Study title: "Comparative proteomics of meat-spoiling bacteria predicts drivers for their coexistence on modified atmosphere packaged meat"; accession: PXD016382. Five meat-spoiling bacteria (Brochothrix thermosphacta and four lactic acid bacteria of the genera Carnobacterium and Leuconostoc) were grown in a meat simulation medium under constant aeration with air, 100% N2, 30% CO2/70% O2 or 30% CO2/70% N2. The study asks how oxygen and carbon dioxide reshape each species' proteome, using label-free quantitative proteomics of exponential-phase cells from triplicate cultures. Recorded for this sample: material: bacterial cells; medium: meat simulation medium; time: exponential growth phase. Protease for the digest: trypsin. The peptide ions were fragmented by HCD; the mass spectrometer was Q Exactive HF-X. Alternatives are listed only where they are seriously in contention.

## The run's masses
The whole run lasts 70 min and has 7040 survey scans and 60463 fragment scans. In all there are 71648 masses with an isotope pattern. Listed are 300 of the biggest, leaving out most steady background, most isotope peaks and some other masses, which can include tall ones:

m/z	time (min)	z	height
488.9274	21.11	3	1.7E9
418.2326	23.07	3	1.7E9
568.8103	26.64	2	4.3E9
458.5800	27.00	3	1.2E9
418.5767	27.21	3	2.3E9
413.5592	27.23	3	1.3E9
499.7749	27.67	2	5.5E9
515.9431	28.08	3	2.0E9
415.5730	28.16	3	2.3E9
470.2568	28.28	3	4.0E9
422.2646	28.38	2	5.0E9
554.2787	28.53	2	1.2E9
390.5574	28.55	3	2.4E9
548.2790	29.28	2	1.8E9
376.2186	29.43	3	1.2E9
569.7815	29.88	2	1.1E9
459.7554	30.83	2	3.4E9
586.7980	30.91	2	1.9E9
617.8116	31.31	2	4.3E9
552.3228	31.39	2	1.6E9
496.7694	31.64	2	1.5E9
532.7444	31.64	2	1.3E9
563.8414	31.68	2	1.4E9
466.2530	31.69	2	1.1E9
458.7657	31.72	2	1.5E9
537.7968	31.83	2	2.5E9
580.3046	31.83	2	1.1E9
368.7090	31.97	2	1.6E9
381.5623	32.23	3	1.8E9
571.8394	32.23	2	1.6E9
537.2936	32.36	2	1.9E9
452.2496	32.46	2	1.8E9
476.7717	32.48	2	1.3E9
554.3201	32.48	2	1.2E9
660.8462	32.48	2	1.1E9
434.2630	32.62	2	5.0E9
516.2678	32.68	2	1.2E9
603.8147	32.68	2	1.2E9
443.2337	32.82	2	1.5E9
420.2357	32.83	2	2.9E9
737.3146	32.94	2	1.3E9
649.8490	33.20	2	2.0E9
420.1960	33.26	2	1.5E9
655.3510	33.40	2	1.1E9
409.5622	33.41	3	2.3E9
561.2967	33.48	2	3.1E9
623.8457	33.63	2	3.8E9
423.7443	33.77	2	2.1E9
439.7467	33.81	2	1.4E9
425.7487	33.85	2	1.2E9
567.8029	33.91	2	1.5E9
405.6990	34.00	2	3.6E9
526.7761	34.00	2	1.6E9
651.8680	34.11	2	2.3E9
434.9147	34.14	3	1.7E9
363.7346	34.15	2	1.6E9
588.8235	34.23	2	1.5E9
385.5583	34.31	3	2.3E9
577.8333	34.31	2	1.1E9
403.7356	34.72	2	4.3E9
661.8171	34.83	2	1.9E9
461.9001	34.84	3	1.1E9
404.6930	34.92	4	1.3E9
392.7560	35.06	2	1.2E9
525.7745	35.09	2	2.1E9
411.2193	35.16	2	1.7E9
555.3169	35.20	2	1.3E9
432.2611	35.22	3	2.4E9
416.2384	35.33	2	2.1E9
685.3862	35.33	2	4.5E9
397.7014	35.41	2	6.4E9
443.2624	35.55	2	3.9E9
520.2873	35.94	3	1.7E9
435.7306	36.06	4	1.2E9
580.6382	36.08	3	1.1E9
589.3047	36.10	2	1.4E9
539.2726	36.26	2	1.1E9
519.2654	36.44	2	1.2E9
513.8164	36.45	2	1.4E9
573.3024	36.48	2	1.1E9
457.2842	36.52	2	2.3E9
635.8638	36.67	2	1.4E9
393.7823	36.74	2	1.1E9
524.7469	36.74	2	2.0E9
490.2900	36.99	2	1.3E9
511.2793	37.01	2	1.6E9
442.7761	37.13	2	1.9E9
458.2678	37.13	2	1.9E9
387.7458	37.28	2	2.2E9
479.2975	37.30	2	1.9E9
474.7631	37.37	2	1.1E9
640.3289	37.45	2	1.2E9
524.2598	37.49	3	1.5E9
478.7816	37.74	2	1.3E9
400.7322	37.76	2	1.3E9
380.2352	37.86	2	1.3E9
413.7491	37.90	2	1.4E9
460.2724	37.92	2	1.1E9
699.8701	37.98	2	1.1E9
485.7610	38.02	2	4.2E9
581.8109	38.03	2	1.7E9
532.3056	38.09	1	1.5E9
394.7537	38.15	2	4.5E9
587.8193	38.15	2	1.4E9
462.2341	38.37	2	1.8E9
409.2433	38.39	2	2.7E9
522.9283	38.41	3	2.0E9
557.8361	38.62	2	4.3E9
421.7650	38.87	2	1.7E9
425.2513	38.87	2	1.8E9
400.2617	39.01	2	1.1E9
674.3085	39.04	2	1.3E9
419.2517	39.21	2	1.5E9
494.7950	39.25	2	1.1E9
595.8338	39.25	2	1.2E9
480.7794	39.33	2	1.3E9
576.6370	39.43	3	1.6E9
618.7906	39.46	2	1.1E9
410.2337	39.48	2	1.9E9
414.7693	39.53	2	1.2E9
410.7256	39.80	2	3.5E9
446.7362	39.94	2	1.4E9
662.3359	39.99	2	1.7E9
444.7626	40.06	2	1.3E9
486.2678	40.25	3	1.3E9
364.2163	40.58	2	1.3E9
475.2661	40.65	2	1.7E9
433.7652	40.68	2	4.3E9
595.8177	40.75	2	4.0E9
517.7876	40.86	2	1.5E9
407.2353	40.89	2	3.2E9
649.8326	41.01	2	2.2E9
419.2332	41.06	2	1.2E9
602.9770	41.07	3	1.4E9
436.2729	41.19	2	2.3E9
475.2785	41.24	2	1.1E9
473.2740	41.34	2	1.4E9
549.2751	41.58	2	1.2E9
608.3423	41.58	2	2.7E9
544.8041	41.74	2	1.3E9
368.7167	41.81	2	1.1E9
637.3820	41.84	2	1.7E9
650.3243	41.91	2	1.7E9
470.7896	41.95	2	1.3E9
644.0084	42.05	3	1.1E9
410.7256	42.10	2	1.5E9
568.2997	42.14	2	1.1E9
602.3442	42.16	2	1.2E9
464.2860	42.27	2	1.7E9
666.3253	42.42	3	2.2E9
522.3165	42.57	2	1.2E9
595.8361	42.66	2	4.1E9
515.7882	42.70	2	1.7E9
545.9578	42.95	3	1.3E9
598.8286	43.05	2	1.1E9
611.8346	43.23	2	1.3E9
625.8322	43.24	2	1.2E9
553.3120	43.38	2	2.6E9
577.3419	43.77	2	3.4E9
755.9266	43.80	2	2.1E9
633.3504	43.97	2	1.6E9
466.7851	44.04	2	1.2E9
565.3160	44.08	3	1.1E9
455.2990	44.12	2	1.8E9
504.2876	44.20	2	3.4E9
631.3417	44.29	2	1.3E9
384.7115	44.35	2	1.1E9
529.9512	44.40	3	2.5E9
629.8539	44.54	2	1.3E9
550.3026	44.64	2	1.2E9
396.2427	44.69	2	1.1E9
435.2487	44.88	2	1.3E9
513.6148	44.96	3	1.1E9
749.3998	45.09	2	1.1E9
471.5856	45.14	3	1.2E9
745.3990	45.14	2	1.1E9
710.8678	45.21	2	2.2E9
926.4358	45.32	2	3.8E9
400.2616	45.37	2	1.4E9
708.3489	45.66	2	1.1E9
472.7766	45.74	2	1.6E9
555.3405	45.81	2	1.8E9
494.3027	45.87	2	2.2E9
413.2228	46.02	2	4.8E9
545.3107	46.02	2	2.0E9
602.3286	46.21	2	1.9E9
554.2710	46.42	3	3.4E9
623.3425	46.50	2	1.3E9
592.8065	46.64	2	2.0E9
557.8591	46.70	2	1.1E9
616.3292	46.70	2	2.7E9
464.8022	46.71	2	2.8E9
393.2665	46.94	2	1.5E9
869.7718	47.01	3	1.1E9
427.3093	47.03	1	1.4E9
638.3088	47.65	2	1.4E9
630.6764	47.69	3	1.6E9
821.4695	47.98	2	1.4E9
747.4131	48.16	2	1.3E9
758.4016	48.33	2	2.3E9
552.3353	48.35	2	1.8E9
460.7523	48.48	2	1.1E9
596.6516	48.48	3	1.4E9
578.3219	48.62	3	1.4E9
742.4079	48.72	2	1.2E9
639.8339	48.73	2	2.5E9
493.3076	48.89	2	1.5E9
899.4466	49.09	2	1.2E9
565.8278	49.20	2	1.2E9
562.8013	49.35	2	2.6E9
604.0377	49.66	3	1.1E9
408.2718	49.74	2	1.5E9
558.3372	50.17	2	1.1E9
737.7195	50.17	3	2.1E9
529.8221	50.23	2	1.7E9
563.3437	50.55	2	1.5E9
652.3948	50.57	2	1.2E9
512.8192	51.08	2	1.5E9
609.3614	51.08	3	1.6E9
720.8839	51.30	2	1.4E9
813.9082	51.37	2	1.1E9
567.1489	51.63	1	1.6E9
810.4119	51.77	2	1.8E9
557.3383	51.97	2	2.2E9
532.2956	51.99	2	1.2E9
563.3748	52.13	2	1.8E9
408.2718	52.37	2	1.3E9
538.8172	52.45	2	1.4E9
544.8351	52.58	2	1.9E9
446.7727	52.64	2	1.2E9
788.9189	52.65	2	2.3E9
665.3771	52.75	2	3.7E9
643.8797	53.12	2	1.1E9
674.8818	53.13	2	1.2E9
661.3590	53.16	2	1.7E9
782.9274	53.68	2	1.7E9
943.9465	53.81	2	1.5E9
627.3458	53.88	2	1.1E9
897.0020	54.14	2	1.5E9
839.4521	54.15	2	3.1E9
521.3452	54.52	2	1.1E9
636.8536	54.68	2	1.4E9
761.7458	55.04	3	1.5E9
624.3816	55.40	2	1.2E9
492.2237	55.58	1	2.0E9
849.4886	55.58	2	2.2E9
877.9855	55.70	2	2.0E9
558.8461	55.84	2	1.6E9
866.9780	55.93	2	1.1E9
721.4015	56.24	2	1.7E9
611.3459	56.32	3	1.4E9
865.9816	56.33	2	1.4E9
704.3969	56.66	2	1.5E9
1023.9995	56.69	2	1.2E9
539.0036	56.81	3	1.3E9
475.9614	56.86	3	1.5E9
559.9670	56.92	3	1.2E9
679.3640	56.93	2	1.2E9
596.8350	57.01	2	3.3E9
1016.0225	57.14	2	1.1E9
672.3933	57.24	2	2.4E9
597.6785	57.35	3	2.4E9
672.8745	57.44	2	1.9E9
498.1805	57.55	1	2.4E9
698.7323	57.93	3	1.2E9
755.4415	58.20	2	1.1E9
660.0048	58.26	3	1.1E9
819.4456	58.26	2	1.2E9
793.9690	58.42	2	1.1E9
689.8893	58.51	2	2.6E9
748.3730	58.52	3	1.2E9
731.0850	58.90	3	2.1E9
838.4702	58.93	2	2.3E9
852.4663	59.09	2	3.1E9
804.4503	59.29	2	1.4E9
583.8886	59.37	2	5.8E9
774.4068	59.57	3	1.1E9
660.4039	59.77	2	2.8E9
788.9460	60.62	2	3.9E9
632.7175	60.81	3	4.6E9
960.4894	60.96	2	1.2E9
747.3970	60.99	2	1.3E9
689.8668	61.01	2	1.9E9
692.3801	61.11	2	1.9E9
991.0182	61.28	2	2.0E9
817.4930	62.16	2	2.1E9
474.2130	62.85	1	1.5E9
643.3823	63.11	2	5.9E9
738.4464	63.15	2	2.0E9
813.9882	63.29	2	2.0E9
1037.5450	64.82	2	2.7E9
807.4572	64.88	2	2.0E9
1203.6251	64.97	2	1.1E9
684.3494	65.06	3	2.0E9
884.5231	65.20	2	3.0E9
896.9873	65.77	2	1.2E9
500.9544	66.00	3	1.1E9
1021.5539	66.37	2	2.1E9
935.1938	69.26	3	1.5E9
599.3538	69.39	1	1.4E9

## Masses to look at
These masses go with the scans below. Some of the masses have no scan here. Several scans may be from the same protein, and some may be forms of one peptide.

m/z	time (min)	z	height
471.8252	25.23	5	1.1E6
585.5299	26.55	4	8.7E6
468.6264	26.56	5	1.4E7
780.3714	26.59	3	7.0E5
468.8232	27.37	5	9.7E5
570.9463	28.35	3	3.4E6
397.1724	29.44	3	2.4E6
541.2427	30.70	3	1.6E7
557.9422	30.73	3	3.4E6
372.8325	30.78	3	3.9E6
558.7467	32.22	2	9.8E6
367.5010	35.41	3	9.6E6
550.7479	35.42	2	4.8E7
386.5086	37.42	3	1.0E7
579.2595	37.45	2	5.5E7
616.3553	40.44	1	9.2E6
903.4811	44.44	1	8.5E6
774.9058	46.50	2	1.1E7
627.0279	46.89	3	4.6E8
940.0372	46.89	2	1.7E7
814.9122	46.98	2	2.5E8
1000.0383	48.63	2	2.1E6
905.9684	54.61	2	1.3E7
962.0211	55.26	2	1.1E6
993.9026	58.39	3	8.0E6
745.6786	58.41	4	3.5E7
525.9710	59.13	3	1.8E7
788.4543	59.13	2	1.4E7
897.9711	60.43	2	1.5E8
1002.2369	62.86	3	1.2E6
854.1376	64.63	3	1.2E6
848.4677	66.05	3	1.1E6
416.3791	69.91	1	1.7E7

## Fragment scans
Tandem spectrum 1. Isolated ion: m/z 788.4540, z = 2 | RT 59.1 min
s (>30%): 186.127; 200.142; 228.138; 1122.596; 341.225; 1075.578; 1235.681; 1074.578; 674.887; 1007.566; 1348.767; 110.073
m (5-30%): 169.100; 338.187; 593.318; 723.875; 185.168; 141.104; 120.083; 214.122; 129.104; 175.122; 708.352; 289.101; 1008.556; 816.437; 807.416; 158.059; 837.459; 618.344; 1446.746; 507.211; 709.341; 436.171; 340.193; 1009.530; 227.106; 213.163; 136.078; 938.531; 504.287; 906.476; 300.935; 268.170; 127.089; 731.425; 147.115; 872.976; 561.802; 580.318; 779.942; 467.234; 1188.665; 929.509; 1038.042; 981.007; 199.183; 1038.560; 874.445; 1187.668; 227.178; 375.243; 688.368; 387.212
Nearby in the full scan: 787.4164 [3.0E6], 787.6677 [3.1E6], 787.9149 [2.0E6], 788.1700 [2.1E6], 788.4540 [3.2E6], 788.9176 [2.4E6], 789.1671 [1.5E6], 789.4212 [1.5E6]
Ranking:
1. NILLDGLEKLEYR - very strong
Protein: Glutamine--fructose-6-phosphate aminotransferase [isomerizing] (glmS, A0A1D2L2N9)
Peak identities: imm Y = 136.078 | y1 = 175.122 | int. IL-CO = 199.183 | a2 = 200.142 | int. IL = 227.178 | b2 = 228.138 | y2 = 338.187 | b3 = 341.225 | y3 = 467.234 | y8++ = 504.287 | y9++ = 561.802 | y4 = 580.318 | y10++ = 618.344 | y11++ = 674.887 | y12++ = 731.425 | precursor-NH3++ = 779.942 | y6 = 837.459 | y8 = 1007.566 | y9 = 1122.596 | y10 = 1235.681 | y11 = 1348.767

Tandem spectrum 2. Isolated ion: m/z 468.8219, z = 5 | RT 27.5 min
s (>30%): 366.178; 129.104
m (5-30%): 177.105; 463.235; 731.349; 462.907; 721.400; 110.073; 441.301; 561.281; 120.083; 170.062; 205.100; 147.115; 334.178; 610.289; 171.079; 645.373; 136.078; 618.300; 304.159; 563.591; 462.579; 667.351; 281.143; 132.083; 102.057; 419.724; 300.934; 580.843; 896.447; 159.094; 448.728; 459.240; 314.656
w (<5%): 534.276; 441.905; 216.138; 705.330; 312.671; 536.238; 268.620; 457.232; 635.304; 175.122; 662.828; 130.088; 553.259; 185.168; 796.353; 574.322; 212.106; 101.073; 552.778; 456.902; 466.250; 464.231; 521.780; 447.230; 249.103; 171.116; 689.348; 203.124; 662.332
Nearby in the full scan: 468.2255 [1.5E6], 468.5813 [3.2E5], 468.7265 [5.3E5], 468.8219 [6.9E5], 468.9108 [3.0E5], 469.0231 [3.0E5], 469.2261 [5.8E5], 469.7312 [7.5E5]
Ranking:
1. WATHGVPNEEN(+0.98)AHPHQSQSGR - strong
Protein: Glutamine--fructose-6-phosphate aminotransferase [isomerizing] (glmS, A0A1D2L2N9)
Peak identities: imm Q = 101.073 | imm E = 102.057 | imm H = 110.073 | imm W = 159.094 | y1 = 175.122 | y8++ = 448.728 | y5 = 534.276 | y10++ = 552.778 | b5 = 553.259 | y15+++ = 563.591 | y11++ = 610.289 | y6 = 662.332 | y14++ = 796.353 | y8 = 896.447

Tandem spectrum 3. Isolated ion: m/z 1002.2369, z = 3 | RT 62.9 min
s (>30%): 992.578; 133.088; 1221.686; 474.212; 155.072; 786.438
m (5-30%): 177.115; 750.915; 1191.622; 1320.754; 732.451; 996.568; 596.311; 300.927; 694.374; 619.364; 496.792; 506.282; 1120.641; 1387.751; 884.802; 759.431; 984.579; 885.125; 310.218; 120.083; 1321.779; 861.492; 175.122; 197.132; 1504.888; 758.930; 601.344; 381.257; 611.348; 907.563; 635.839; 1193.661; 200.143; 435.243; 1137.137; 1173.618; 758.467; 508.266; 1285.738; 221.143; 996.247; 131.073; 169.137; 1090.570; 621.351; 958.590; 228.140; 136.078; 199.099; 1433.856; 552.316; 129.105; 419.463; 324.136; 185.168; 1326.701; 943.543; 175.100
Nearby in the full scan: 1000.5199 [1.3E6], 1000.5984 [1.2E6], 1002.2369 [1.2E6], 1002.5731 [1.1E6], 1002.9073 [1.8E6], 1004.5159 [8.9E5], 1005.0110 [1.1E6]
Ranking: unidentified

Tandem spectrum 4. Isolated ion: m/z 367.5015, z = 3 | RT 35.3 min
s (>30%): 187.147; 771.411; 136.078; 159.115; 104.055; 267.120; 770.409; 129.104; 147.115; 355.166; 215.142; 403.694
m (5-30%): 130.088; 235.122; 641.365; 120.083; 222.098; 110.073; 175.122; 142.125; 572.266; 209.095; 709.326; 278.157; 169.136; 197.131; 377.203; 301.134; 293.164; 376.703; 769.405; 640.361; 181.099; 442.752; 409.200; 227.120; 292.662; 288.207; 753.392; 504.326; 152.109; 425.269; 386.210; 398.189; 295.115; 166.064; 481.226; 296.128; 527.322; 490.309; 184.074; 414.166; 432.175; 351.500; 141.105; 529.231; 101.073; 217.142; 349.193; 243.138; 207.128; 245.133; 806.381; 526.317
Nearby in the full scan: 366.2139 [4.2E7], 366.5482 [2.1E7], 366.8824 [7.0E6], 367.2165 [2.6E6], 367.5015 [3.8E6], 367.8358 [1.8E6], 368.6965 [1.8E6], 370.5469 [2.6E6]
Ranking:
1. MYPHYMMK - very strong
Protein: Glutamine--fructose-6-phosphate aminotransferase [isomerizing] (glmS, A0A1D2L2N9)
Peak identities: imm M = 104.055 | imm H = 110.073 | y1-H2O = 129.104 | y1-NH3 = 130.088 | imm Y = 136.078 | y1 = 147.115 | a2 = 267.120 | y2 = 278.157 | b2 = 295.115 | y5++ = 355.166 | int. YPH = 398.189 | y6++ = 403.694 | y3 = 409.200 | int. HYM = 432.175 | b4 = 529.231 | y4 = 572.266 | y5 = 709.326 | y6 = 806.381

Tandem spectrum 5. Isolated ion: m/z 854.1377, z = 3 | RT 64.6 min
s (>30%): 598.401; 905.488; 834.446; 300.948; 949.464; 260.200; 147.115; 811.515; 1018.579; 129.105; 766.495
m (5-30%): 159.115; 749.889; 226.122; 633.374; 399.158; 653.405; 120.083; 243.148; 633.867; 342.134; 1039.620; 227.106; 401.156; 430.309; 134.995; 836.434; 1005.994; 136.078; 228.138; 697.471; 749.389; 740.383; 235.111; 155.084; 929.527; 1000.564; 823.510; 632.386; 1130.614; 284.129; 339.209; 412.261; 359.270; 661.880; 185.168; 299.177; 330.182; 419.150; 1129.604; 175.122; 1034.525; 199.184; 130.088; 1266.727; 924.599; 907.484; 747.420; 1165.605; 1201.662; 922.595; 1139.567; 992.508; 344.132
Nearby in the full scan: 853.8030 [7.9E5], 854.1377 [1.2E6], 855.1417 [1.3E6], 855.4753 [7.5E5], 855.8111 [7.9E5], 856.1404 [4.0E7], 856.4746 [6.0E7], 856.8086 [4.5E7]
Ranking:
1. NKSPLLIGVAAESNM(+15.99)LASDAMAVIK as its M+1 isotope - very strong
Protein: Glutamine--fructose-6-phosphate aminotransferase [isomerizing] (glmS, A0A1D2L2N9)
Peak identities: y1-H2O = 129.105 | y1-NH3 = 130.088 | y1 = 147.115 | b2-NH3 = 226.122 | int. GVA = 228.138 | b2 = 243.148 | y2 = 260.200 | int. GVAA = 299.177 | b3 = 330.182 | y3 = 359.270 | b8++ = 412.261 | y4 = 430.309 | y6 = 632.386 | b6 = 653.405 | y7 = 747.420 | b7 = 766.495 | b8 = 823.510 | y8 = 834.446 | y9 = 905.488 | b9 = 922.595 | y10-H2O = 1000.564 | y10 = 1018.579 | y11 = 1165.605

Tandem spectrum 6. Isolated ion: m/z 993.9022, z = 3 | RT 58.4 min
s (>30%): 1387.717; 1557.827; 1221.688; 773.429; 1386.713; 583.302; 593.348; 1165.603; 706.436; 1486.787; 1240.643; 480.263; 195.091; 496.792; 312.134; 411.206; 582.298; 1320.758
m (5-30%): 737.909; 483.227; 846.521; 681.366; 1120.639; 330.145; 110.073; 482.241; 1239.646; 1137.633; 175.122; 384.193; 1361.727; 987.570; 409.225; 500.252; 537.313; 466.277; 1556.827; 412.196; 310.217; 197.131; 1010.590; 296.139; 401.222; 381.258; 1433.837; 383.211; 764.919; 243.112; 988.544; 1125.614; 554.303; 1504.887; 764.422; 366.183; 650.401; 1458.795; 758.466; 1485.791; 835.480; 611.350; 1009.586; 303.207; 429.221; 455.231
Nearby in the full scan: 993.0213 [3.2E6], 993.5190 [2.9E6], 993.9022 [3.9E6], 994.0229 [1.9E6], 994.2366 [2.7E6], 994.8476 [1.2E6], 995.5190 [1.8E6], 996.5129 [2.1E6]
Ranking:
1. HGTIALIEDNTPVIALVTQPHTQLQIR as its M+1 isotope - strong
Protein: Glutamine--fructose-6-phosphate aminotransferase [isomerizing] (glmS, A0A1D2L2N9)
Peak identities: imm H = 110.073 | y1 = 175.122 | b2 = 195.091 | int. PV = 197.131 | b3 = 296.139 | int. PVI = 310.217 | int. PVIA = 381.258 | b4 = 409.225 | b5 = 480.263 | y8++ = 496.792 | b11++ = 583.302 | b6 = 593.348 | y10++ = 611.350 | b13++ = 681.366 | b7 = 706.436 | b14++ = 737.909 | y6 = 758.466 | b15-H2O++ = 764.422 | b15-NH3++ = 764.919 | b15++ = 773.429 | b8 = 835.480 | precursor-H2O+++ = 987.570 | y9 = 1120.639 | b11 = 1165.603 | y10 = 1221.688 | y11 = 1320.758 | b13 = 1361.727 | y12 = 1433.837 | y13 = 1504.887

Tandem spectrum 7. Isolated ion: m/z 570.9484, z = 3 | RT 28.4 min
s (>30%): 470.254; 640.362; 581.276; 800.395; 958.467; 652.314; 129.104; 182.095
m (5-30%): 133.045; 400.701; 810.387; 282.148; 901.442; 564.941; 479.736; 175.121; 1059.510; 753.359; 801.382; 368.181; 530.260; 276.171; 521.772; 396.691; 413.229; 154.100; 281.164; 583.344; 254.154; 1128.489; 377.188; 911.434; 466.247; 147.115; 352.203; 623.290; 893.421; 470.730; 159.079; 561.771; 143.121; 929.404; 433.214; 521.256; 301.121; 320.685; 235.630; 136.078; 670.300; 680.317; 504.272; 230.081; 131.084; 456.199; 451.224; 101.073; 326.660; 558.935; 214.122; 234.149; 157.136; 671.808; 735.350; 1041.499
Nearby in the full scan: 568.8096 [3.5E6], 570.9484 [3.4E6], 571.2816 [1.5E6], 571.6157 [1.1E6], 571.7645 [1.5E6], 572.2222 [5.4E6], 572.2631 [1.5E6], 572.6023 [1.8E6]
Ranking: no reliable match

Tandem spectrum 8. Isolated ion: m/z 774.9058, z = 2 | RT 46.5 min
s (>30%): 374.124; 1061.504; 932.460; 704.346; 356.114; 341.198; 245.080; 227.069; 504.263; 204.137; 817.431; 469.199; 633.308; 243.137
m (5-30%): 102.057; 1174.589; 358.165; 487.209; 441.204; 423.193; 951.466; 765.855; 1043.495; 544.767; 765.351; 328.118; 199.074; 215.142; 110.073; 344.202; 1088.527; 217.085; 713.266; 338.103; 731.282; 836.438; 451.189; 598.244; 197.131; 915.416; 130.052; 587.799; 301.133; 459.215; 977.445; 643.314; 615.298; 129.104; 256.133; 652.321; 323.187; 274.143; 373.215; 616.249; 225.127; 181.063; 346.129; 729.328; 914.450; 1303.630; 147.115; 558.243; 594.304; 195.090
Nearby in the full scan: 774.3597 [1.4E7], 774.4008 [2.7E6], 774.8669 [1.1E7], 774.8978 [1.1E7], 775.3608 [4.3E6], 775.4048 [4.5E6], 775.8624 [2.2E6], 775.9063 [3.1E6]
Ranking:
1. FTIVHN(+0.98)GVIDNYR - moderate
Protein: Glutamine--fructose-6-phosphate aminotransferase [isomerizing] (glmS, A0A1D2L2N9), if the peptide is right
Peak identities: imm H = 110.073 | b3-H2O = 344.202 | y9++ = 544.767 | y10++ = 594.304 | y7 = 836.438 | y8 = 951.466 | y9 = 1088.527

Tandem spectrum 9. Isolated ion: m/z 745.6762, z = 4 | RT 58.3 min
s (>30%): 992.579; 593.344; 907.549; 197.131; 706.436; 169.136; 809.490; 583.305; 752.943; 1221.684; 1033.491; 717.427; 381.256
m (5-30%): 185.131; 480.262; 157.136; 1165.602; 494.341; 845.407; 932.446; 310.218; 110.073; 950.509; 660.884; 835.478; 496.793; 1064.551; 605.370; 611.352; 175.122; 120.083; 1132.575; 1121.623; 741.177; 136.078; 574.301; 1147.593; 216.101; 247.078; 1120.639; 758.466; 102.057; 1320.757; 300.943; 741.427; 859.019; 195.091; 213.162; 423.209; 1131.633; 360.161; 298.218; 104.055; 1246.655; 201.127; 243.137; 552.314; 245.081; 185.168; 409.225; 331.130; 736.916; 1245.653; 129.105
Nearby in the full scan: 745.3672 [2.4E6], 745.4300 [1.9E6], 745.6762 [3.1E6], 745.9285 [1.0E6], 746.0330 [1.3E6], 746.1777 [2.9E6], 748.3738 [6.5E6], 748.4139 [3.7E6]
Ranking:
1. HGTIALIEDNTPVIALVTQPHTQLQIR as its M+1 isotope - strong
Protein: Glutamine--fructose-6-phosphate aminotransferase [isomerizing] (glmS, A0A1D2L2N9)
Peak identities: imm E = 102.057 | imm H = 110.073 | int. IA-CO = 157.136 | int. PV-CO = 169.136 | y1 = 175.122 | int. IA = 185.131 | int. VI-CO = 185.168 | b2 = 195.091 | int. PV = 197.131 | int. VT = 201.127 | int. VI = 213.162 | int. NT = 216.101 | int. IE = 243.137 | int. ED = 245.081 | int. IAL = 298.218 | int. PVI = 310.218 | int. DNT = 331.130 | int. PVIA = 381.256 | b4 = 409.225 | b5 = 480.262 | int. PVIAL = 494.341 | y8++ = 496.793 | y9-NH3++ = 552.314 | b11-H2O++ = 574.301 | b11++ = 583.305 | b6 = 593.344 | y16+++ = 605.370 | y10++ = 611.352 | y11++ = 660.884 | b7 = 706.436 | y12++ = 717.427 | precursor-NH3++++ = 741.177 | y6-NH3 = 741.427 | y13++ = 752.943 | y6 = 758.466 | y14++ = 809.490 | b8 = 835.478 | y15++ = 859.019 | y16++ = 907.549 | b9 = 950.509 | y8 = 992.579 | b10 = 1064.551 | y9 = 1120.639 | b11-H2O = 1147.593 | b11 = 1165.602 | y10 = 1221.684 | y11 = 1320.757

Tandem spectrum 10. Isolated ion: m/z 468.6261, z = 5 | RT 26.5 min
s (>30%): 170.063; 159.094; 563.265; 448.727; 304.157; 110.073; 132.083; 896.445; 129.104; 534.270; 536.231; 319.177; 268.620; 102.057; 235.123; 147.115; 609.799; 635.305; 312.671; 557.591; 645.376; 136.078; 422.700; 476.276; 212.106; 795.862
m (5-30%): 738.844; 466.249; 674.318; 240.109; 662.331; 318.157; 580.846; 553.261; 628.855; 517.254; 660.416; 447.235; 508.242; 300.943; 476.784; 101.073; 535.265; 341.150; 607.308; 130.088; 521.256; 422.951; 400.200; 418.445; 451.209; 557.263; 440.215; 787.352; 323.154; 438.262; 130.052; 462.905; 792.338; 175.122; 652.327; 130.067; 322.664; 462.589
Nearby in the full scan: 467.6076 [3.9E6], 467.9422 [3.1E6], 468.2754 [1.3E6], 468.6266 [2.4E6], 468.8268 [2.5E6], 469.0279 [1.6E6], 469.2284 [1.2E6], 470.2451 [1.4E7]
Relative to scan 2, the neutral mass is about 0.98 Da lighter. Shared peaks include scan 2's b5, y1, y5, y6, y8 and y8++. Moved by the same mass, divided by the ion's charge: scan 2's y11++ to 609.799, y14++ to 795.862, y15+++ to 563.265.
Ranking:
1. WATHGVPNEENAHPHQSQSGR - very strong
Protein: Glutamine--fructose-6-phosphate aminotransferase [isomerizing] (glmS, A0A1D2L2N9)
Peak identities: imm Q = 101.073 | imm E = 102.057 | imm H = 110.073 | imm W = 159.094 | y1 = 175.122 | int. PN = 212.106 | int. HP = 235.123 | y3 = 319.177 | y6-H2O++ = 322.664 | y6-NH3++ = 323.154 | int. PNE = 341.150 | y7++ = 400.200 | y8-NH3++ = 440.215 | y4 = 447.235 | y8++ = 448.727 | y9++ = 517.254 | y5 = 534.270 | b5 = 553.261 | y15+++ = 563.265 | y11++ = 609.799 | b6 = 652.327 | y6 = 662.331 | y12++ = 674.318 | y13++ = 738.844 | y14-NH3++ = 787.352 | y14++ = 795.862 | y8 = 896.445

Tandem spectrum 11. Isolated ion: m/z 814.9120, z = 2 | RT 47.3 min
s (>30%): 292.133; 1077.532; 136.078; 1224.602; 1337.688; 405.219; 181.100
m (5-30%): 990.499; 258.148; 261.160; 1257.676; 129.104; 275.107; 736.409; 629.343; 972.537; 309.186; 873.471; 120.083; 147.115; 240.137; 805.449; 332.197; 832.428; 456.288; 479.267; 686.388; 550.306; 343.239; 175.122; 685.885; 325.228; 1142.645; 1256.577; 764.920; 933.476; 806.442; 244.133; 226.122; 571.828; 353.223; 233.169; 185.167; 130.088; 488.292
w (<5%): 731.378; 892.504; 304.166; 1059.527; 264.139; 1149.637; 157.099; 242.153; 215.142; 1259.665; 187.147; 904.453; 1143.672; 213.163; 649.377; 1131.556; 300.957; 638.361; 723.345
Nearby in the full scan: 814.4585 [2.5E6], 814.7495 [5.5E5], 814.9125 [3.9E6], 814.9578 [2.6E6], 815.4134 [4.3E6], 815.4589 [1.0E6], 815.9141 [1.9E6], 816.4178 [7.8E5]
Ranking:
1. YQLFSGTTNEAIER - very strong
Protein: Glutamine--fructose-6-phosphate aminotransferase [isomerizing] (glmS, A0A1D2L2N9)
Peak identities: imm F = 120.083 | imm Y = 136.078 | y1 = 175.122 | int. QL = 242.153 | a2 = 264.139 | b2-NH3 = 275.107 | b2 = 292.133 | y2 = 304.166 | b3 = 405.219 | y4 = 488.292 | y6 = 731.378 | y7 = 832.428 | y8 = 933.476 | y9 = 990.499 | y10-H2O = 1059.527 | y10 = 1077.532 | y11 = 1224.602 | y12 = 1337.688

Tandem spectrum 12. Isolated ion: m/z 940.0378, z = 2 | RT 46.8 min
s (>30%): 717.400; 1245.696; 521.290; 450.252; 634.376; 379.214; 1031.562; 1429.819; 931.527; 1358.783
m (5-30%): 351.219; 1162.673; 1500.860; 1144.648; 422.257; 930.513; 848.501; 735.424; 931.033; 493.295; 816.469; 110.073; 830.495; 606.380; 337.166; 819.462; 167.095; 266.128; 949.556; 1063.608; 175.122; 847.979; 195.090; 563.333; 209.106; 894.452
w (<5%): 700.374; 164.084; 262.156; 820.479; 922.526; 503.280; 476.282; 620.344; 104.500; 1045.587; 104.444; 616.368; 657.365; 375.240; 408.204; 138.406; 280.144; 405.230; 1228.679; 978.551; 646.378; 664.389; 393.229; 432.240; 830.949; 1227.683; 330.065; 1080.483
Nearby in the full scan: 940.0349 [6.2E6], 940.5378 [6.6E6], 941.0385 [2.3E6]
Ranking:
1. ALGHAAITLTNVPGSTLSR - very strong
Protein: Glutamine--fructose-6-phosphate aminotransferase [isomerizing] (glmS, A0A1D2L2N9)
Peak identities: imm H = 110.073 | int. GH-CO = 167.095 | y1 = 175.122 | int. GH = 195.090 | int. HA = 209.106 | y2 = 262.156 | int. GHA = 266.128 | int. HAA = 280.144 | int. GHAA = 337.166 | a4 = 351.219 | y3 = 375.240 | b4 = 379.214 | int. HAAI = 393.229 | a5 = 422.257 | b5-H2O = 432.240 | b5 = 450.252 | a6 = 493.295 | b6-H2O = 503.280 | b6 = 521.290 | a7 = 606.380 | b7-H2O = 616.368 | y6 = 620.344 | b7 = 634.376 | y7-NH3 = 700.374 | y7 = 717.400 | b8 = 735.424 | y8 = 816.469 | y16++ = 819.462 | b9-H2O = 830.495 | y17++ = 847.979 | y9 = 930.513 | precursor-H2O++ = 931.033 | precursor-NH3++ = 931.527 | b10 = 949.556 | y10 = 1031.562 | b11-H2O = 1045.587 | b11 = 1063.608 | y11 = 1144.648 | b12 = 1162.673 | y12-H2O = 1227.683 | y12-NH3 = 1228.679 | y12 = 1245.696 | y13 = 1358.783 | y14 = 1429.819 | y15 = 1500.860

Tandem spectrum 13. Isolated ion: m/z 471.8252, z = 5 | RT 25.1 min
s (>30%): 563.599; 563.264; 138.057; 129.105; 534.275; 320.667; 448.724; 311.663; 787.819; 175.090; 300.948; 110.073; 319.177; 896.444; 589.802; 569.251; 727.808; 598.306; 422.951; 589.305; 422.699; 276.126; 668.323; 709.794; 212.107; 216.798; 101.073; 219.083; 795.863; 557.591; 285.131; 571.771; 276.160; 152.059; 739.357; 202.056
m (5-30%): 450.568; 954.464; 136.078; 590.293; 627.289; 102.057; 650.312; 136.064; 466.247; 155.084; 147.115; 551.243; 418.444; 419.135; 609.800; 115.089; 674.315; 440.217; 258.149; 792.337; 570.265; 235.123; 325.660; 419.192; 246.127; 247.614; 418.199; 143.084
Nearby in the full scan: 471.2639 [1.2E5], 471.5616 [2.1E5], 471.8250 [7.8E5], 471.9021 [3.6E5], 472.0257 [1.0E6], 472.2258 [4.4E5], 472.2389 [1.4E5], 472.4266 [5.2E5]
Ranking:
1. W(+15.99)ATHGVPNEENAHPHQSQSGR - very weak
2. WATH(+15.99)GVPNEENAHPHQSQSGR - very weak
Protein: Glutamine--fructose-6-phosphate aminotransferase [isomerizing] (glmS, A0A1D2L2N9), if the peptide is right
Peak identities for the first candidate: imm Q = 101.073 | imm E = 102.057 | imm H = 110.073 | a1 = 175.090 | a2 = 246.127 | b4-H2O++ = 247.614 | b5-H2O++ = 276.126 | b5++ = 285.131 | y3 = 319.177 | b6-H2O++ = 325.660 | b8++ = 440.217 | y8++ = 448.724 | y5 = 534.275 | b5-H2O = 551.243 | y15+++ = 563.264 | y15+++ M+1 = 563.599 | b5 = 569.251 | y11++ = 609.800 | b6-H2O = 650.312 | b6 = 668.323 | y12++ = 674.315 | y14++ = 795.863 | y8 = 896.444

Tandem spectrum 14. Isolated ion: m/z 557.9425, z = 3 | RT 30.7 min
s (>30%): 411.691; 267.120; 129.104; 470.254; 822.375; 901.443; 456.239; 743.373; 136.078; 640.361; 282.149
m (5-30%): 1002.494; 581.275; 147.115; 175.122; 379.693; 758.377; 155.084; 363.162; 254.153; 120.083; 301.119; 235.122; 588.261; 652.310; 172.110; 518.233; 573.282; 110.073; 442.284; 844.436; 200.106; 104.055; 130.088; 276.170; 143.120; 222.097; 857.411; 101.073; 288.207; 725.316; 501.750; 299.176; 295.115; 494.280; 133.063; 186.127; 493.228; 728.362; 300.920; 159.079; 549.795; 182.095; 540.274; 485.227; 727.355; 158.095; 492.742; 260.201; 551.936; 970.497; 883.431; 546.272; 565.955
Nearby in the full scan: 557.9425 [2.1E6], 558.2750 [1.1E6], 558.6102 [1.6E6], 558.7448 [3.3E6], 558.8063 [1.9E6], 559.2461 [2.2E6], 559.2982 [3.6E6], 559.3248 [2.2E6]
Ranking:
1. QAVANDATGTCGIGHTR - very strong
Protein: Glutamine--fructose-6-phosphate aminotransferase [isomerizing] (glmS, A0A1D2L2N9)
Peak identities: a1 = 101.073 | imm H = 110.073 | y1-NH3 = 158.095 | a2 = 172.110 | y1 = 175.122 | b2-H2O = 182.095 | b2 = 200.106 | y2 = 276.170 | b3-NH3 = 282.149 | b3 = 299.176 | int. AND = 301.119 | y4 = 470.254 | y10-H2O++ = 492.742 | y10++ = 501.750 | precursor-H2O+++ = 551.936 | b6-H2O = 581.275 | y6 = 640.361 | b7-H2O = 652.310 | y7 = 743.373 | y9-H2O = 883.431 | y9 = 901.443 | y10 = 1002.494

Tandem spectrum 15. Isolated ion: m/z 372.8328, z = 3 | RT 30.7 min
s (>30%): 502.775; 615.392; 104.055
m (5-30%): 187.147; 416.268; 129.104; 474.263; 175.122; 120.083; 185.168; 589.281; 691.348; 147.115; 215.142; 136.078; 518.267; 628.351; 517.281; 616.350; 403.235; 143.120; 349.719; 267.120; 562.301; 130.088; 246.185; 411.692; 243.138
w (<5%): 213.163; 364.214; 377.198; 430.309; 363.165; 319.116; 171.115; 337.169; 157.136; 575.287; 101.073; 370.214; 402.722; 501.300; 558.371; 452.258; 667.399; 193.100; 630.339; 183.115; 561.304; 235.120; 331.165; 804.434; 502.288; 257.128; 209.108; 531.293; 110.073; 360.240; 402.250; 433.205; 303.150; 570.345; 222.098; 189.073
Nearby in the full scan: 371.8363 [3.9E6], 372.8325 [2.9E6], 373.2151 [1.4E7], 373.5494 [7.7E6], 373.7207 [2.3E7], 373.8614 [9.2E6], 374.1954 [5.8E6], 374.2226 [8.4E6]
Ranking:
1. MYPHYM(+15.99)MK - very weak
2. MYPHYMM(+15.99)K - very weak
Protein: Glutamine--fructose-6-phosphate aminotransferase [isomerizing] (glmS, A0A1D2L2N9), if the peptide is right
Peak identities for the first candidate: imm M = 104.055 | imm H = 110.073 | y1-NH3 = 130.088 | imm Y = 136.078 | y1 = 147.115 | a2 = 267.120 | y5++ = 363.165 | y6++ = 411.692

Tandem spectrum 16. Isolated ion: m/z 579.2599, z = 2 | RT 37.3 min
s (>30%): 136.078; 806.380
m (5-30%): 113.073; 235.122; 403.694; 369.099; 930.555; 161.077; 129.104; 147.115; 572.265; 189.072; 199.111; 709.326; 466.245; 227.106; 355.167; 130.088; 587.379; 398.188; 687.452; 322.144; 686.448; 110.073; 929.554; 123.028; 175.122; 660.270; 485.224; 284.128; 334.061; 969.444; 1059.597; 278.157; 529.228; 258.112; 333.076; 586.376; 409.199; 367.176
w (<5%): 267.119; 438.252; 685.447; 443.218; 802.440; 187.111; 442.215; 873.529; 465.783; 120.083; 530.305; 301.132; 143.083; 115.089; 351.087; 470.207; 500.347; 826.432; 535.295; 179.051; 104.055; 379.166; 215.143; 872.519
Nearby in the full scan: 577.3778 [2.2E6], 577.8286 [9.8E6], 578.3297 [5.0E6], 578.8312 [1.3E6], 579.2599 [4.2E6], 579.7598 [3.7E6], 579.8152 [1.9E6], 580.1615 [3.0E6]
Compared with scan 4, the neutral mass is about 57.02 Da heavier. Recurring here: that scan's y1, y2, y3, y4, y5, y5++, y6 and y6++.
Ranking:
1. GMYPHYMMK - very strong
Protein: Glutamine--fructose-6-phosphate aminotransferase [isomerizing] (glmS, A0A1D2L2N9)
Peak identities: imm M = 104.055 | imm H = 110.073 | y1-H2O = 129.104 | y1-NH3 = 130.088 | imm Y = 136.078 | y1 = 147.115 | a2 = 161.077 | b2 = 189.072 | int. PH = 235.122 | y2 = 278.157 | int. HY = 301.132 | y5++ = 355.167 | int. YPH = 398.188 | y6++ = 403.694 | y3 = 409.199 | y7++ = 485.224 | int. MYPH = 529.228 | y4 = 572.265 | int. PHYMM = 660.270 | y5 = 709.326 | y6 = 806.380 | y7 = 969.444

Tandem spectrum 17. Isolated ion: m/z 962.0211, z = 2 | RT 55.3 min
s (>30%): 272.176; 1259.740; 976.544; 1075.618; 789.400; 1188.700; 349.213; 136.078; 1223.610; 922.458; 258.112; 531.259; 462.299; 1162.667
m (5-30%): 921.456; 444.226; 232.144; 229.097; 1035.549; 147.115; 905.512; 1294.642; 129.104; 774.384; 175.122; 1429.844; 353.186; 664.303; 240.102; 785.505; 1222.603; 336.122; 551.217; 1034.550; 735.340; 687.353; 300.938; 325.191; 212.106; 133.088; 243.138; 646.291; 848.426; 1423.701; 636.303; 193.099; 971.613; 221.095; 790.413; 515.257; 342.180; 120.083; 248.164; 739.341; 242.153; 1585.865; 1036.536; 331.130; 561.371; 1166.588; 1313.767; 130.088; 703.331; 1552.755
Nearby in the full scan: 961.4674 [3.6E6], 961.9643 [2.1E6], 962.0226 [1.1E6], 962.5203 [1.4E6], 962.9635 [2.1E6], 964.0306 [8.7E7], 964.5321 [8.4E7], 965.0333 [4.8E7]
Ranking:
1. GYDSAGIALVADQTVITTK - very strong
Protein: Glutamine--fructose-6-phosphate aminotransferase [isomerizing] (glmS, A0A1D2L2N9)
Peak identities: y1-H2O = 129.104 | y1-NH3 = 130.088 | imm Y = 136.078 | y1 = 147.115 | a2 = 193.099 | b2 = 221.095 | int. AGI = 242.153 | y2 = 248.164 | int. DSAG = 331.130 | b3 = 336.122 | y3 = 349.213 | y4 = 462.299 | b6 = 551.217 | y5 = 561.371 | a7 = 636.303 | b7-H2O = 646.291 | b7 = 664.303 | b8 = 735.340 | b9 = 848.426 | y8 = 905.512 | y9 = 976.544 | y10 = 1075.618 | y11 = 1188.700 | y12 = 1259.740 | y14 = 1429.844
Probably mixed in: EQLEEAGMIFSGVSPDGR (2+), giving y1 = 175.122 | y2 = 232.144 | b2 = 258.112 | y4 = 444.226 | y5 = 531.259 | y7 = 687.353 | y8 = 774.384 | y9 = 921.456 | y12 = 1222.603

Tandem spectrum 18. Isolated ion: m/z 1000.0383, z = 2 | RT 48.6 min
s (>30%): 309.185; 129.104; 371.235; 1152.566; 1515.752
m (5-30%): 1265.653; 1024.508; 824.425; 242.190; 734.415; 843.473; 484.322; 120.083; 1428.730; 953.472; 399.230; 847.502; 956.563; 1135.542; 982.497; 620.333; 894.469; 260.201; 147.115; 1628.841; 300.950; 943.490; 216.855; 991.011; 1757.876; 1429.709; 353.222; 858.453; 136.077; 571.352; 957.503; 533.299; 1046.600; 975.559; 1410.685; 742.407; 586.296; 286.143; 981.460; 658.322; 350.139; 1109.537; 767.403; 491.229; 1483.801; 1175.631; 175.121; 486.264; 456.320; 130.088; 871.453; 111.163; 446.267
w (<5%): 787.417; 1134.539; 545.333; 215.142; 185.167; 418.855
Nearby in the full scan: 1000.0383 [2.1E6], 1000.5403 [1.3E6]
Ranking:
1. LKEISYIQAEGFSSGELK - very strong
Protein: Glutamine--fructose-6-phosphate aminotransferase [isomerizing] (glmS, A0A1D2L2N9)
Peak identities: imm F = 120.083 | y1-H2O = 129.104 | y1-NH3 = 130.088 | imm Y = 136.077 | y1 = 147.115 | b2 = 242.190 | y2 = 260.201 | b3-H2O = 353.222 | b3 = 371.235 | y4 = 446.267 | a4 = 456.320 | b4 = 484.322 | y5 = 533.299 | b5 = 571.352 | y6 = 620.333 | b6 = 734.415 | y7 = 767.403 | y8 = 824.425 | b7 = 847.502 | y17++ = 943.490 | y9 = 953.472 | b8 = 975.559 | y10 = 1024.508 | b9 = 1046.600 | y11-NH3 = 1135.542 | y11 = 1152.566 | b10 = 1175.631 | y12 = 1265.653 | y13 = 1428.730 | y14 = 1515.752 | y15 = 1628.841 | y16 = 1757.876

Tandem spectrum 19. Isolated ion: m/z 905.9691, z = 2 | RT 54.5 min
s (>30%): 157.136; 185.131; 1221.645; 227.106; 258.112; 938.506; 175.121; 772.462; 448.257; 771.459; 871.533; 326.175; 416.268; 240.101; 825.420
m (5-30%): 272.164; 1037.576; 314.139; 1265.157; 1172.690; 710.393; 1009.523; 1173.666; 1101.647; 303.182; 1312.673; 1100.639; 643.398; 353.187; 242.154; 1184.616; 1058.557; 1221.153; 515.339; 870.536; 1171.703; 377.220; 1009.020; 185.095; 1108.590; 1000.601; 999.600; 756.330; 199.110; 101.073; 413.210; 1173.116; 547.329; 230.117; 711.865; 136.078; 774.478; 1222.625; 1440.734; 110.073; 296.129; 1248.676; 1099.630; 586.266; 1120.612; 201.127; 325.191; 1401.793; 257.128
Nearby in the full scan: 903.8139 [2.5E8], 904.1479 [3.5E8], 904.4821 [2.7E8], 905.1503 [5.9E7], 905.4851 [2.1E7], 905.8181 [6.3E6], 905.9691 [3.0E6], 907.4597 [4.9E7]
Ranking:
1. EQIQQM(+15.99)VLDYVATTR - very strong
Protein: Glutamine--fructose-6-phosphate aminotransferase [isomerizing] (glmS, A0A1D2L2N9)
Peak identities: imm Q = 101.073 | imm Y = 136.078 | y1 = 175.121 | a2 = 230.117 | b2-H2O = 240.101 | b2 = 258.112 | int. VAT = 272.164 | b3-H2O = 353.187 | y3 = 377.220 | y7++ = 413.210 | y4 = 448.257 | y5 = 547.329 | y6 = 710.393 | y12-H2O++ = 711.865 | y7 = 825.420 | y8 = 938.506 | y9 = 1037.576 | y10-CH4SO = 1120.612 | y10 = 1184.616 | y11-CH4SO = 1248.676 | y11 = 1312.673 | y12 = 1440.734

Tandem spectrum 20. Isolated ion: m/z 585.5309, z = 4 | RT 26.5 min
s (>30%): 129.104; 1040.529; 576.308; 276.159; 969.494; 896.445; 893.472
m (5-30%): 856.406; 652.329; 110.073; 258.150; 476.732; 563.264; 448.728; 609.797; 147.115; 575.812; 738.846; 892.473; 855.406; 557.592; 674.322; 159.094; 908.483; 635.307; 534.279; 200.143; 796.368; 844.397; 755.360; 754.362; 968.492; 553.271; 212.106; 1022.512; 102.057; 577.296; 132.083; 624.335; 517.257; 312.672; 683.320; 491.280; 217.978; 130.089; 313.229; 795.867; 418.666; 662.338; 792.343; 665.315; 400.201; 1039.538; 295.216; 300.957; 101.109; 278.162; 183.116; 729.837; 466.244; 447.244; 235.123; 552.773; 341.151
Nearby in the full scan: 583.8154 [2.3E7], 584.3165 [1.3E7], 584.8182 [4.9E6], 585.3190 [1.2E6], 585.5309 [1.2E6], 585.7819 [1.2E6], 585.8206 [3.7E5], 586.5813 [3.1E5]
The same neutral mass as scan 10, in a different charge state and at about the same time. The peaks in common include scan 10's y8, y8++, y9++, y11++, y12++, y13++, y14++ and y15+++.
Ranking:
1. WATHGVPNEENAHPHQSQSGR - strong
Protein: Glutamine--fructose-6-phosphate aminotransferase [isomerizing] (glmS, A0A1D2L2N9)
Peak identities: imm E = 102.057 | imm H = 110.073 | imm W = 159.094 | int. PNE = 341.151 | y7++ = 400.201 | y4 = 447.244 | y8++ = 448.728 | y9++ = 517.257 | y10++ = 552.773 | y15+++ = 563.264 | y11++ = 609.797 | a6 = 624.335 | b6 = 652.329 | y6 = 662.338 | y12-H2O++ = 665.315 | y12++ = 674.322 | y13-H2O++ = 729.837 | y13++ = 738.846 | y14++ = 795.867 | y14++ M+1 = 796.368 | y15++ = 844.397 | y8 = 896.445

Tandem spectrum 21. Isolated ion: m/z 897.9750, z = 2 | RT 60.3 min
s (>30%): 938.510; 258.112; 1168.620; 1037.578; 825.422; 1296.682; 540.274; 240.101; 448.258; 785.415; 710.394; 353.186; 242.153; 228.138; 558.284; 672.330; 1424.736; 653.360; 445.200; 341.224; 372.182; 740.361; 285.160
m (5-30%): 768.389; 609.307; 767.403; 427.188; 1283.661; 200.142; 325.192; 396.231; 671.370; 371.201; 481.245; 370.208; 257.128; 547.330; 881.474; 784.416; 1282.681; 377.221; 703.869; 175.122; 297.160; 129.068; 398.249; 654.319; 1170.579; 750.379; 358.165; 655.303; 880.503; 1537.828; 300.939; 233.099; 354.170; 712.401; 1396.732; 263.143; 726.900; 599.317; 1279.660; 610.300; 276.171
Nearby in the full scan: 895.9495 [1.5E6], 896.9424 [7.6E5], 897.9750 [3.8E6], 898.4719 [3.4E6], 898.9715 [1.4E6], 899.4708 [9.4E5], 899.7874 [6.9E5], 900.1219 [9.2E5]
Against scan 19, the neutral mass is about 15.99 Da lighter. Recurring here: scan 19's y1, y3, y4, y5, y6, y7, y8 and y9. Shifted by that mass: that scan's y10 to 1168.620, y11 to 1296.682, y12 to 1424.736.
Ranking:
1. EQIQQMVLDYVATTR - strong
Protein: Glutamine--fructose-6-phosphate aminotransferase [isomerizing] (glmS, A0A1D2L2N9)
Peak identities: y1 = 175.122 | b2-H2O = 240.101 | int. QI = 242.153 | int. QQ = 257.128 | b2 = 258.112 | int. YV = 263.143 | y2 = 276.171 | b3-H2O = 353.186 | b3-NH3 = 354.170 | b3 = 371.201 | y3 = 377.221 | y4 = 448.258 | b4-H2O = 481.245 | y5 = 547.330 | b5-H2O = 609.307 | y12-H2O++ = 703.869 | y6 = 710.394 | y7 = 825.422 | y8 = 938.510 | y9 = 1037.578 | y10 = 1168.620 | y11-NH3 = 1279.660 | y11 = 1296.682 | y12 = 1424.736 | y13 = 1537.828

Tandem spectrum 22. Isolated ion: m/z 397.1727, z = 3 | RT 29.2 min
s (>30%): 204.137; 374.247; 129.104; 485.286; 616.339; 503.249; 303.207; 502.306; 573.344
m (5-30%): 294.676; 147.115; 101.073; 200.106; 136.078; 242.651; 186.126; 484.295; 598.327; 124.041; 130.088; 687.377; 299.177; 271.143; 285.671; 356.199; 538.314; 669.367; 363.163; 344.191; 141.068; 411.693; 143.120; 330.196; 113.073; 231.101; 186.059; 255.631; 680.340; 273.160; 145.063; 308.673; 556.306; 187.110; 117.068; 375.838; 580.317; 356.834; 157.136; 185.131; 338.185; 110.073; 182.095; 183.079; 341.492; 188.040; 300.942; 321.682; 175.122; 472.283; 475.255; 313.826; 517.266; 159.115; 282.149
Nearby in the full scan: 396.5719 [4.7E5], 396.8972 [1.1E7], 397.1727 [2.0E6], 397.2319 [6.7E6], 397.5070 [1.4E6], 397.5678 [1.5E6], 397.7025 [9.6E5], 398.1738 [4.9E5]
Ranking:
1. GM(+15.99)YPHYMM(+15.99)K - weak
2. GM(+15.99)YPHYM(+15.99)MK - very weak
3. GMYPHYM(+15.99)M(+15.99)K - very weak
Protein: Glutamine--fructose-6-phosphate aminotransferase [isomerizing] (glmS, A0A1D2L2N9)
Peak identities for the first candidate: imm H = 110.073 | y1-NH3 = 130.088 | imm Y = 136.078 | y1 = 147.115 | y5++ = 363.163 | y6++ = 411.693

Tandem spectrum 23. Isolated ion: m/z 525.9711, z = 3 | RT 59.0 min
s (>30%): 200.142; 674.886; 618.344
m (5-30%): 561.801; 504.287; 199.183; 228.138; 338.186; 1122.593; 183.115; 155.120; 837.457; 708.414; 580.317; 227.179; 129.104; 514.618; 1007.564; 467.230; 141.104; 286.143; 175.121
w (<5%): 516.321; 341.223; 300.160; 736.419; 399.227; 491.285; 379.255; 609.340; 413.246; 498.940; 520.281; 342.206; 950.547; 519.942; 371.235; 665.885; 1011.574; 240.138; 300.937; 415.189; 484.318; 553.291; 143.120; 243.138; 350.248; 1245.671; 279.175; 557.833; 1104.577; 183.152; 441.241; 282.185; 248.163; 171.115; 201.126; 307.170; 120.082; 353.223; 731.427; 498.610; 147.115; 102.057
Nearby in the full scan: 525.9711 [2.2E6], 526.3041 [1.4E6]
Same neutral mass as scan 1, in a different charge state and at about the same time. The peaks in common include that scan's y6, y8, y8++, y9, y9++, y10++, y11++ and y12++.
Ranking:
1. NILLDGLEKLEYR - very strong
Protein: Glutamine--fructose-6-phosphate aminotransferase [isomerizing] (glmS, A0A1D2L2N9)
Peak identities: imm E = 102.057 | int. GL-CO = 143.120 | int. GL = 171.115 | y1 = 175.121 | int. IL-CO = 199.183 | a2 = 200.142 | int. IL = 227.179 | b2 = 228.138 | int. LE = 243.138 | int. LDG = 286.143 | int. GLE = 300.160 | y2 = 338.186 | b3 = 341.223 | int. LLD = 342.206 | int. LEK-H2O = 353.223 | int. LEK = 371.235 | int. LLDG = 399.227 | int. DGLE = 415.189 | y3 = 467.230 | int. LEKL = 484.318 | y8++ = 504.287 | y9-NH3++ = 553.291 | y9++ = 561.801 | y4 = 580.317 | y10-H2O++ = 609.340 | y10++ = 618.344 | y11-H2O++ = 665.885 | y11++ = 674.886 | y5 = 708.414 | y12++ = 731.427 | y6 = 837.457 | y7 = 950.547 | y8 = 1007.564 | y9-H2O = 1104.577 | y9 = 1122.593

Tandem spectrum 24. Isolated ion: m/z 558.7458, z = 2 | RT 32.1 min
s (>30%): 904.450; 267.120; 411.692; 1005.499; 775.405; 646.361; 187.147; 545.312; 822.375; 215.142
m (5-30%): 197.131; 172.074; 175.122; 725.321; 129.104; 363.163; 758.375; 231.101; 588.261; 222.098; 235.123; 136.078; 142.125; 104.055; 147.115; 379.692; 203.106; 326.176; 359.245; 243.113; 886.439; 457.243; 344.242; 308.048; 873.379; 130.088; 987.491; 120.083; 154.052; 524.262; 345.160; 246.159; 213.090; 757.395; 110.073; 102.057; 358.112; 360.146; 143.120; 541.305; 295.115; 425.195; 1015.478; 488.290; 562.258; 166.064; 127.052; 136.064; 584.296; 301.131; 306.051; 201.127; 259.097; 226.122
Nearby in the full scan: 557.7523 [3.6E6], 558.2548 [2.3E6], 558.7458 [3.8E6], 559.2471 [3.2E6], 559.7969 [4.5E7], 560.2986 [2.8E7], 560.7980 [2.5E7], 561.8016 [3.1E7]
Compared with scan 4, this peptide measures about 15.99 Da heavier. Shared peaks include scan 4's b2 and y1. Moved by the same mass, divided by the ion's charge: that scan's y3 to 425.195, y4 to 588.261, y5 to 725.321, y5++ to 363.163, y6 to 822.375.
Ranking:
1. MYPHYM(+15.99)MK - weak
2. MYPHYMM(+15.99)K - weak
Protein: Glutamine--fructose-6-phosphate aminotransferase [isomerizing] (glmS, A0A1D2L2N9)
Peak identities for the first candidate: imm M = 104.055 | imm H = 110.073 | y1-H2O = 129.104 | y1-NH3 = 130.088 | imm Y = 136.078 | y1 = 147.115 | a2 = 267.120 | b2 = 295.115 | y5++ = 363.163 | y6-CH4SO++ = 379.692 | y6++ = 411.692 | y3 = 425.195 | y4-CH4SO = 524.262 | y4 = 588.261 | y5 = 725.321 | y6-CH4SO = 758.375 | y6 = 822.375

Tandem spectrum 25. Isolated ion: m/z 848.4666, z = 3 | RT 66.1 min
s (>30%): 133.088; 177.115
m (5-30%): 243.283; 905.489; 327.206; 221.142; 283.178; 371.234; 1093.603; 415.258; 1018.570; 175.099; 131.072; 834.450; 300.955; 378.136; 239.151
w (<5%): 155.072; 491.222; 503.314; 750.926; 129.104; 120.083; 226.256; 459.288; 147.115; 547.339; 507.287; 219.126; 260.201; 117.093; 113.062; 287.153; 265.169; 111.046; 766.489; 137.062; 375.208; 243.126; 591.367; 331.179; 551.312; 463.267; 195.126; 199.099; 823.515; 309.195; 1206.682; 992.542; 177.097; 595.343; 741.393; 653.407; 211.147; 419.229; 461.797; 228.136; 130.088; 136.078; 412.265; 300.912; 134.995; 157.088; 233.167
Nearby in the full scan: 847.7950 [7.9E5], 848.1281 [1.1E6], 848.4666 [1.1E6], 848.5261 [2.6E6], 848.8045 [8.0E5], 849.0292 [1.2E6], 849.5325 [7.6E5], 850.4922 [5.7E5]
Ranking:
1. NKSPLLIGVAAESNMLASDAMAVIK - strong
Protein: Glutamine--fructose-6-phosphate aminotransferase [isomerizing] (glmS, A0A1D2L2N9)
Peak identities: y1-H2O = 129.104 | y1-NH3 = 130.088 | y1 = 147.115 | y2 = 260.201 | b6++ = 327.206 | b8++ = 412.265 | b9++ = 461.797 | b6 = 653.407 | b7 = 766.489 | b8 = 823.515 | y8 = 834.450 | y9 = 905.489 | y10 = 1018.570

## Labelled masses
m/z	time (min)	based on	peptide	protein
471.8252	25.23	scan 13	W(+15.99)ATHGVPNEENAHPHQSQSGR (only a guess)	glmS, if the peptide is right
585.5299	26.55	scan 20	WATHGVPNEENAHPHQSQSGR	glmS
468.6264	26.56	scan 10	WATHGVPNEENAHPHQSQSGR	glmS
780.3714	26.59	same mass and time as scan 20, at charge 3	WATHGVPNEENAHPHQSQSGR	glmS
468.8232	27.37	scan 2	WATHGVPNEEN(+0.98)AHPHQSQSGR	glmS
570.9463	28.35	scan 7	no label	-
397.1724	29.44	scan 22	GM(+15.99)YPHYMM(+15.99)K (site uncertain)	glmS
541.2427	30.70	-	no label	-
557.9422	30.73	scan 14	QAVANDATGTCGIGHTR	glmS
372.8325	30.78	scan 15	MYPHYM(+15.99)MK (only a guess)	glmS, if the peptide is right
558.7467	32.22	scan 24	MYPHYM(+15.99)MK (site uncertain)	glmS
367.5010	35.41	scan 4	MYPHYMMK	glmS
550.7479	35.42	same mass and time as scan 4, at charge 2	MYPHYMMK	glmS
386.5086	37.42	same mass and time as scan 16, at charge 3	GMYPHYMMK	glmS
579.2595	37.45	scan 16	GMYPHYMMK	glmS
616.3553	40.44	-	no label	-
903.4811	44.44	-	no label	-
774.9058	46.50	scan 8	FTIVHN(+0.98)GVIDNYR (uncertain)	glmS, if the peptide is right
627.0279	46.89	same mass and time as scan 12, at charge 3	ALGHAAITLTNVPGSTLSR	glmS
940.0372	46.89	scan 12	ALGHAAITLTNVPGSTLSR	glmS
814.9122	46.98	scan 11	YQLFSGTTNEAIER	glmS
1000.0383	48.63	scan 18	LKEISYIQAEGFSSGELK	glmS
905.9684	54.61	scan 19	EQIQQM(+15.99)VLDYVATTR	glmS
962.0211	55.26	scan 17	GYDSAGIALVADQTVITTK	glmS
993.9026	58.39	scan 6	HGTIALIEDNTPVIALVTQPHTQLQIR as its M+1 isotope	glmS
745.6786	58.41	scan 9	HGTIALIEDNTPVIALVTQPHTQLQIR as its M+1 isotope	glmS
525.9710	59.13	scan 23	NILLDGLEKLEYR	glmS
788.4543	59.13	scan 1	NILLDGLEKLEYR	glmS
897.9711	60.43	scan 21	EQIQQMVLDYVATTR	glmS
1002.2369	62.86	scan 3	no label	-
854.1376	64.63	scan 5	NKSPLLIGVAAESNM(+15.99)LASDAMAVIK as its M+1 isotope	glmS
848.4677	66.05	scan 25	NKSPLLIGVAAESNMLASDAMAVIK	glmS
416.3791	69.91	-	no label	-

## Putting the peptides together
- Scans 1, 2, 4, 5, 6, 9, 10, 11, 12, 14, 16, 17, 18, 19, 20, 21, 22, 23, 24 and 25: 12 peptides of Glutamine--fructose-6-phosphate aminotransferase [isomerizing] (glmS, A0A1D2L2N9). These scans cover residues 15-46, 56-93, 174-198, 219-232, 247-255, 363-381, 448-462 and 483-527 of its 601 residues. Scans 8, 13 and 15 may belong here too.